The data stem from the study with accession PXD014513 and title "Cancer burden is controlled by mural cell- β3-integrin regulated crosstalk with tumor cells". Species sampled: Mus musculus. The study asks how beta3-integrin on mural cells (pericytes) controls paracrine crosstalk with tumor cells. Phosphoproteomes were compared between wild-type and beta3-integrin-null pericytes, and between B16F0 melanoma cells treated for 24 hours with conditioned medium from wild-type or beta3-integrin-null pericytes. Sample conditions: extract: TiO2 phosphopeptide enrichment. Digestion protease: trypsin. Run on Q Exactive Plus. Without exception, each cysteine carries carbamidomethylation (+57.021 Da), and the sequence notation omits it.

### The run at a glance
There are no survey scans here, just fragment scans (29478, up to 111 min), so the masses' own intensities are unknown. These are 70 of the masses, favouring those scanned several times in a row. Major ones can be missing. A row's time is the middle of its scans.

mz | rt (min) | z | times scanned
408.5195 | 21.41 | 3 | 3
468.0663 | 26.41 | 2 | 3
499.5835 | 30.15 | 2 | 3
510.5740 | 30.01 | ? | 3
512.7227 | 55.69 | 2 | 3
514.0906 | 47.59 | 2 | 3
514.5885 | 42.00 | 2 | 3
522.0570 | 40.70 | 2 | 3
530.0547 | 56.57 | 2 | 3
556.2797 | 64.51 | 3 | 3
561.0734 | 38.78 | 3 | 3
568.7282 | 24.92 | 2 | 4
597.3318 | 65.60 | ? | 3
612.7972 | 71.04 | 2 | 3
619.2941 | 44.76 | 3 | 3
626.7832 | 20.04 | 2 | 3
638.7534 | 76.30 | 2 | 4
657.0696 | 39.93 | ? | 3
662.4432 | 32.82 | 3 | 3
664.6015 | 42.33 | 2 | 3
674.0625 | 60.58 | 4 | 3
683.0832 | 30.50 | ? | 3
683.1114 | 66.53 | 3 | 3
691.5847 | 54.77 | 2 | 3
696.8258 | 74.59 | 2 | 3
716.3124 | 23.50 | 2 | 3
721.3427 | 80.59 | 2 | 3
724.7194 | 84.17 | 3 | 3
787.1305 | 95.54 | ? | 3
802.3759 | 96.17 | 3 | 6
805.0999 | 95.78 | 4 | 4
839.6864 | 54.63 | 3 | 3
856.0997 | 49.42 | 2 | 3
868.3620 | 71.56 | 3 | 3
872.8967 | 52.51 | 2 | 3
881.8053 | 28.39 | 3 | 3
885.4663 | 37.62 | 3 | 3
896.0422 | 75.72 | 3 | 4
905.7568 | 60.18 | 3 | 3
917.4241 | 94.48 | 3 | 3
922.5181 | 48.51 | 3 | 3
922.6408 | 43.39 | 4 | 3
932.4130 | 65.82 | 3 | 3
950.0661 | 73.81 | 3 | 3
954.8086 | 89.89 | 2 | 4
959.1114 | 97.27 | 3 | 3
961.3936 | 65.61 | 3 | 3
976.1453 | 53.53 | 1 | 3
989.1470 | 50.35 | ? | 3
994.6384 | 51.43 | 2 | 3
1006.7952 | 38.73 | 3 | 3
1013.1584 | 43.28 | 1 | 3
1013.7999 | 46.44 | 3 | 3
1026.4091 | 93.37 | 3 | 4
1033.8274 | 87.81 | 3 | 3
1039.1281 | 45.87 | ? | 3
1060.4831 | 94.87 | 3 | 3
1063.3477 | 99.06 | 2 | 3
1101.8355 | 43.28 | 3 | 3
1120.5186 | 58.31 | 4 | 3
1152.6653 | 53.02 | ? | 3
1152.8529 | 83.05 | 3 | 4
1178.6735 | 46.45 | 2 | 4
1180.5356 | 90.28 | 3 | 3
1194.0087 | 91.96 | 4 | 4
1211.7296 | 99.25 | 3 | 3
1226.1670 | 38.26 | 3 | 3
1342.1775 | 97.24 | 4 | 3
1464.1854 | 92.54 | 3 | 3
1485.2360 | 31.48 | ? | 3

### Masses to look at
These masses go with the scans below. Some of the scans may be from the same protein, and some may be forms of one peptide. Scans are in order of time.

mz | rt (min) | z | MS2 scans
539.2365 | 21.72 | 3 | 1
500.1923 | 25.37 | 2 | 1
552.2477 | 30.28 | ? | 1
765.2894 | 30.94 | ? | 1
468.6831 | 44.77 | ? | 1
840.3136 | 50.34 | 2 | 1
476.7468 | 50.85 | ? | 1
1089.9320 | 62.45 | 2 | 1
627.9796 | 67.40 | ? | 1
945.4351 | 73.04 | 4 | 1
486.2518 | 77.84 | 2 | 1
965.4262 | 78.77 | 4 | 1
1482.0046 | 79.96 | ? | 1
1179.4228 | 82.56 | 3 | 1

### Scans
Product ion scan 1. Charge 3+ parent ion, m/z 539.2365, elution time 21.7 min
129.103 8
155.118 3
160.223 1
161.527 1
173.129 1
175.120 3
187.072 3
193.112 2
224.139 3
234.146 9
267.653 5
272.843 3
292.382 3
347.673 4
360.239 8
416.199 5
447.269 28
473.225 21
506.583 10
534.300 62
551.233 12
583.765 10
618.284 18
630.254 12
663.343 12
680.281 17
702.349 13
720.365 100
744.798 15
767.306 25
Assigned peaks:
y1	175.120
y3	360.239
y4	447.269
y4^2	224.139
y5	534.300
y5^2	267.653
y6	663.343
y7	720.365
b6	767.306
y7-H2O	702.349
y8-H2O^2	416.199
prec-H3PO4^3	506.583
int. EG	187.072
Suggested sequence: KLNS[+79.9663]DEEGESSGKR
Probability: 99%

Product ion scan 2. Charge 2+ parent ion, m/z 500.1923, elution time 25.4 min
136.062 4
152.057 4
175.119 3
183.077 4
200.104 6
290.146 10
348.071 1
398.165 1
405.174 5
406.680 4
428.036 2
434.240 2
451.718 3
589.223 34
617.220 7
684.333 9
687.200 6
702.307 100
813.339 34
Assigned peaks:
y1	175.119
y2	290.146
y3	405.174
y5	687.200
b2	200.104
y5-H3PO4	589.223
y6-H3PO4	702.307
b2-NH3	183.077
Suggested sequence: AQIS[+79.9663]DDDR
Probability: 99%

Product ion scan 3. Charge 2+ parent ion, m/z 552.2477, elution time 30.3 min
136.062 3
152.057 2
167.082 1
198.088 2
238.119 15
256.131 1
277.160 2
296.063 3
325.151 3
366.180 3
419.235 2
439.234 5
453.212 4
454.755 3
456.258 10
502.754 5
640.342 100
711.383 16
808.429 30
Assigned peaks:
y4	456.258
y5^2	277.160
y6	640.342
y7	711.383
y8	808.429
b3	296.063
y4-NH3	439.234
b3-H3PO4	198.088
b5-H3PO4	366.180
b6-H3PO4	453.212
int. PAS-H2O	238.119
int. PAS	256.131
Suggested sequence: AGS[+79.9663]PASPPSPR
Probability: 99%

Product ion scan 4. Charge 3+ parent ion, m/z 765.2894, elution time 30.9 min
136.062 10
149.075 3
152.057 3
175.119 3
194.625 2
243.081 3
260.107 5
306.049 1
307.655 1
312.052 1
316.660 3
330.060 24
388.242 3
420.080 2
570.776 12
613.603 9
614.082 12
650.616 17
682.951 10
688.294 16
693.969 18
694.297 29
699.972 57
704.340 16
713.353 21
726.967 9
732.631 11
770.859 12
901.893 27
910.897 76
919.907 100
Assigned peaks:
y1	175.119
y3	388.242
y3^2	194.625
y5^2	316.660
b2	260.107
y5-H2O^2	307.655
y10-H3PO4^2	570.776
y12-H3PO4^2	713.353
y13-H3PO4^2	770.859
b2-NH3	243.081
prec-H3PO4^3	732.631
Suggested sequence: MQNS[+79.9663]DDERPQVS[+79.9663]DEDGRR
Probability: 90%

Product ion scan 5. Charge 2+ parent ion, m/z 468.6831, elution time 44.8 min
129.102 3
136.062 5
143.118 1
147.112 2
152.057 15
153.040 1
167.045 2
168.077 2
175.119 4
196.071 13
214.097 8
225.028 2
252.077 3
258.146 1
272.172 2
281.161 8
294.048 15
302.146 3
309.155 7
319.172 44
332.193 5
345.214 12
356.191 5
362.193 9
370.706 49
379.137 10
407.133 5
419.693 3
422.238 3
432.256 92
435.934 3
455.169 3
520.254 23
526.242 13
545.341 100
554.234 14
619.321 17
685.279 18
Assigned peaks:
y1	175.119
y3	319.172
y4	432.256
y5	545.341
b2	225.028
y3-NH3	302.146
b3-H3PO4	294.048
b4-H3PO4	407.133
prec-H3PO4^2	419.693
int. ISG	258.146
Suggested sequence: S[+79.9663]GS[+79.9663]IISGR
Probability: 90%

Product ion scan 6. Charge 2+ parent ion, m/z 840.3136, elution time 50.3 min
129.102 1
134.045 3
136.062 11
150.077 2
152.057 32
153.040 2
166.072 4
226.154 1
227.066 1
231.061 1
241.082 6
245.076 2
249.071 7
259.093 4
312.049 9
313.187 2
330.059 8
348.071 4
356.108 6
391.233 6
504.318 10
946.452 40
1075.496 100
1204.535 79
Assigned peaks:
y1	134.045
y2	249.071
b3	391.233
b4	504.318
y2-H2O	231.061
b8-H3PO4	946.452
b9-H3PO4	1075.496
b10-H3PO4	1204.535
int. DE-H2O	227.066
int. EE-H2O	241.082
int. DE	245.076
int. EE	259.093
Suggested sequence: KYVIS[+79.9663]DEEEEEDD
Probability: 99%

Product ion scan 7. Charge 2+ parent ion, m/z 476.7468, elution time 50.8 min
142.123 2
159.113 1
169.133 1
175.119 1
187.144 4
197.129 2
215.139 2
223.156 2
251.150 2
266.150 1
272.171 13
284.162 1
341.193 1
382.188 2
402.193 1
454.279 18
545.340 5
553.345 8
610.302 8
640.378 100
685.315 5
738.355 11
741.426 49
Assigned peaks:
y1	175.119
y2	272.171
y6	738.355
b2	215.139
y3-H3PO4	341.193
y4-H3PO4	454.279
y5-H3PO4	553.345
y6-H3PO4	640.378
y7-H3PO4	741.426
b2-H2O	197.129
b3-H2O	284.162
a2	187.144
Suggested sequence: LTSVLS[+79.9663]PR
Probability: 99%

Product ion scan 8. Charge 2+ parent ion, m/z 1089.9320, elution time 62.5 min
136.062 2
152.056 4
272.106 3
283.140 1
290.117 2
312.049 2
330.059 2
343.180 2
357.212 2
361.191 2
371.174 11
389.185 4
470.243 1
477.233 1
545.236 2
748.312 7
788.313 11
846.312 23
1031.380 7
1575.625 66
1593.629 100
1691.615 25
Assigned peaks:
y4	477.233
y15	1691.615
y15^2	846.312
b3	290.117
b4	389.185
y7-H3PO4	748.312
y15-H3PO4	1593.629
b3-H2O	272.106
b4-H2O	371.174
b5-H2O	470.243
a4	361.191
int. PGQ	283.140
int. ASVV	357.212
int. PGQFD	545.236
Suggested sequence: MASVVPGQFDDADS[+79.9663]SDSENK
Probability: 45%
Could also be: MASVVPGQFDDADSS[+79.9663]DSENK (45%)
Too few site-determining ions to place the modification firmly.

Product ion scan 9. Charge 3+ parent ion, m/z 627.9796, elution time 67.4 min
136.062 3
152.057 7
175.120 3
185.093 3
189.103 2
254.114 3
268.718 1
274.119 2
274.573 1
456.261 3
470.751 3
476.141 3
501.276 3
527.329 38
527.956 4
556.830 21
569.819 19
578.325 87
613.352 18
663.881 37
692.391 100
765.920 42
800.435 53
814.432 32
Assigned peaks:
y1	175.120
y4	501.276
y9^2	527.329
y11^2	613.352
y12^2	663.881
y13^2	692.391
y14^2	765.920
b2	185.093
y15-H3PO4^2	800.435
b3-H3PO4	254.114
Suggested sequence: SPS[+79.9663]FGTGDGLLLRPQTR
Probability: 95%

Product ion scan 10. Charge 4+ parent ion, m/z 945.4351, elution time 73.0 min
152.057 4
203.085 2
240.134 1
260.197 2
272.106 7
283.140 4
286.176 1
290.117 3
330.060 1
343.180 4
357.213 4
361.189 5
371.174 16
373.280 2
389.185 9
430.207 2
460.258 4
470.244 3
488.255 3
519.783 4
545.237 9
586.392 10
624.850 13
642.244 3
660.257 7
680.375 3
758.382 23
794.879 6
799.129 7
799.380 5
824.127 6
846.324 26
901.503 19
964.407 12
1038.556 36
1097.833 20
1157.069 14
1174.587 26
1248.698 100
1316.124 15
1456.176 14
Assigned peaks:
y2	260.197
y3	373.280
y6	586.392
y9	901.503
y10	1038.556
y10^2	519.783
y12	1248.698
y12^2	624.850
y30^3	1097.833
b2	203.085
b3	290.117
b4	389.185
b5	488.255
y22-H3PO4^2	1174.587
y27-H3PO4^2	1456.176
b3-H2O	272.106
b4-H2O	371.174
b5-H2O	470.244
a4	361.189
a5	460.258
int. PGQ	283.140
int. SVV	286.176
int. ASVV	357.213
int. PGQF	430.207
int. PGQFD	545.237
Suggested sequence: MASVVPGQFDDADSS[+79.9663]DSENKELQPIHAEDGGVLLK
Probability: 35%
Could also be: MASVVPGQFDDADSSDS[+79.9663]ENKELQPIHAEDGGVLLK (30%); MASVVPGQFDDADS[+79.9663]SDSENKELQPIHAEDGGVLLK (25%)
Too few site-determining ions to place the modification firmly.

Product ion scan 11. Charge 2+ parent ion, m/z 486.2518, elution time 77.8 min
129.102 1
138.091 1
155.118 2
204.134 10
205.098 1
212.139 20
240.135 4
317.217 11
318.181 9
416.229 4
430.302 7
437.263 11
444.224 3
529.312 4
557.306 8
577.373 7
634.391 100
Assigned peaks:
y2	204.134
y3	317.217
y4	430.302
y5	577.373
y6	634.391
y1-H2O	129.102
b3-H3PO4	240.135
b5-H3PO4	444.224
b6-H3PO4	557.306
prec-H3PO4^2	437.263
int. GF	205.098
int. IGF	318.181
Suggested sequence: GS[+79.9663]IGFLLGK
Probability: 99%

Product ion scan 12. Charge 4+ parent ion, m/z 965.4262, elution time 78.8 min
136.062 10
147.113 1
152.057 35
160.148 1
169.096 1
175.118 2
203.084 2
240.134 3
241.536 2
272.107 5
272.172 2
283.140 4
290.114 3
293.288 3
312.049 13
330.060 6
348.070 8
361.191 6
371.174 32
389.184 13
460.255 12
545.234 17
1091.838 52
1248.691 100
Assigned peaks:
y1	147.113
y12	1248.691
b2	203.084
b3	290.114
b4	389.184
b3-H2O	272.107
b4-H2O	371.174
a4	361.191
int. PGQ	283.140
int. PGQFD	545.234
Suggested sequence: MASVVPGQFDDADS[+79.9663]SDS[+79.9663]ENKELQPIHAEDGGVLLK
Probability: 20%
Could also be: MASVVPGQFDDADS[+79.9663]S[+79.9663]DSENKELQPIHAEDGGVLLK (20%); MASVVPGQFDDADSS[+79.9663]DS[+79.9663]ENKELQPIHAEDGGVLLK (20%)
Too few site-determining ions to place the modification firmly.

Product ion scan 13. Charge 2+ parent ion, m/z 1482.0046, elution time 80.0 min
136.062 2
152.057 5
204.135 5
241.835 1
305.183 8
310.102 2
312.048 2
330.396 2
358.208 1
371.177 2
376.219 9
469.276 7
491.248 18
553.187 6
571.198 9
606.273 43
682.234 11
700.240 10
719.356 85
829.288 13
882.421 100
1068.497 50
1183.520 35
Assigned peaks:
y2	204.135
y3	305.183
y4	376.219
y5	491.248
y6	606.273
y7	719.356
y8	882.421
y9	1068.497
y10	1183.520
y4-H2O	358.208
b6-H3PO4	571.198
b7-H3PO4	700.240
b8-H3PO4	829.288
Suggested sequence: GDAET[+79.9663]DEEDDYDDDDDWYLDDATGK
Probability: 95%

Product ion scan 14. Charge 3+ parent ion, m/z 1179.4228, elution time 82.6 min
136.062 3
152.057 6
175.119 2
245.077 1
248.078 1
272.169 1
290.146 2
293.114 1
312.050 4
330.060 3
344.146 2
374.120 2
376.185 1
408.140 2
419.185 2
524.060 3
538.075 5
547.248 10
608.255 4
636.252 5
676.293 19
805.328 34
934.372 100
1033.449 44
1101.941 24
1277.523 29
Assigned peaks:
y1	175.119
y2	290.146
y3	419.185
y4	547.248
y5	676.293
y6	805.328
y7	934.372
y8	1033.449
y10	1277.523
b2	293.114
b3	408.140
b5	636.252
a5	608.255
int. ED	245.077
int. DEV	344.146
int. EDE	374.120
int. EVF	376.185
Suggested sequence: YEDEVFGDS[+79.9663]EPELDEES[+79.9663]EDEVEEEQEDR
Probability: 90%

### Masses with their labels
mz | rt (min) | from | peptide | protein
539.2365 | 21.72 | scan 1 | KLNS[+79.9663]DEEGESSGKR | Leo1
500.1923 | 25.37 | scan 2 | AQIS[+79.9663]DDDR | Leo1
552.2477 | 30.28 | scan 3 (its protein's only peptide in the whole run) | AGS[+79.9663]PASPPSPR | Lsm11 (rests on one peptide)
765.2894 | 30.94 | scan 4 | MQNS[+79.9663]DDERPQVS[+79.9663]DEDGRR | Leo1
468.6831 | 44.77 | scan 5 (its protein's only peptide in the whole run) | S[+79.9663]GS[+79.9663]IISGR | BC022960 protein (Q8R1X0) (rests on one peptide)
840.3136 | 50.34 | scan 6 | KYVIS[+79.9663]DEEEEEDD | Leo1
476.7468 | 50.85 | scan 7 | LTSVLS[+79.9663]PR | Arhgef17
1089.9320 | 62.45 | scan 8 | MASVVPGQFDDADS[+79.9663]SDSENK (site uncertain) | Riok1
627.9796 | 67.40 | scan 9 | SPS[+79.9663]FGTGDGLLLRPQTR | Arhgef17
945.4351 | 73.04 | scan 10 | MASVVPGQFDDADSS[+79.9663]DSENKELQPIHAEDGGVLLK (site uncertain) | Riok1
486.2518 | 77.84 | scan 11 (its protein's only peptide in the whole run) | GS[+79.9663]IGFLLGK | Amotl1 (rests on one peptide)
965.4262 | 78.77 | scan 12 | MASVVPGQFDDADS[+79.9663]SDS[+79.9663]ENKELQPIHAEDGGVLLK (only a guess) | Riok1, if the peptide is right
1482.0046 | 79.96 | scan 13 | GDAET[+79.9663]DEEDDYDDDDDWYLDDATGK | Riok1
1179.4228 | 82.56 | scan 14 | YEDEVFGDS[+79.9663]EPELDEES[+79.9663]EDEVEEEQEDR | G3bp2

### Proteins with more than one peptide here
- Scans 1, 2, 4 and 6: 4 peptides of RNA polymerase-associated protein LEO1 (Leo1, Q5XJE5). These scans cover residues 195-202, 244-261, 628-641 and 655-667 of its 667 residues.
- Scans 7 and 9: 2 peptides of Rho guanine nucleotide exchange factor 17 (Arhgef17, Q80U35). These scans cover residues 412-428 and 901-908 of its 2057 residues.
- Scans 8, 10 and 13: 3 peptides of Serine/threonine-protein kinase RIO1 (Riok1, Q922Q2). These scans cover residues 8-42 and 53-77 of its 567 residues. Scan 12 may belong here too.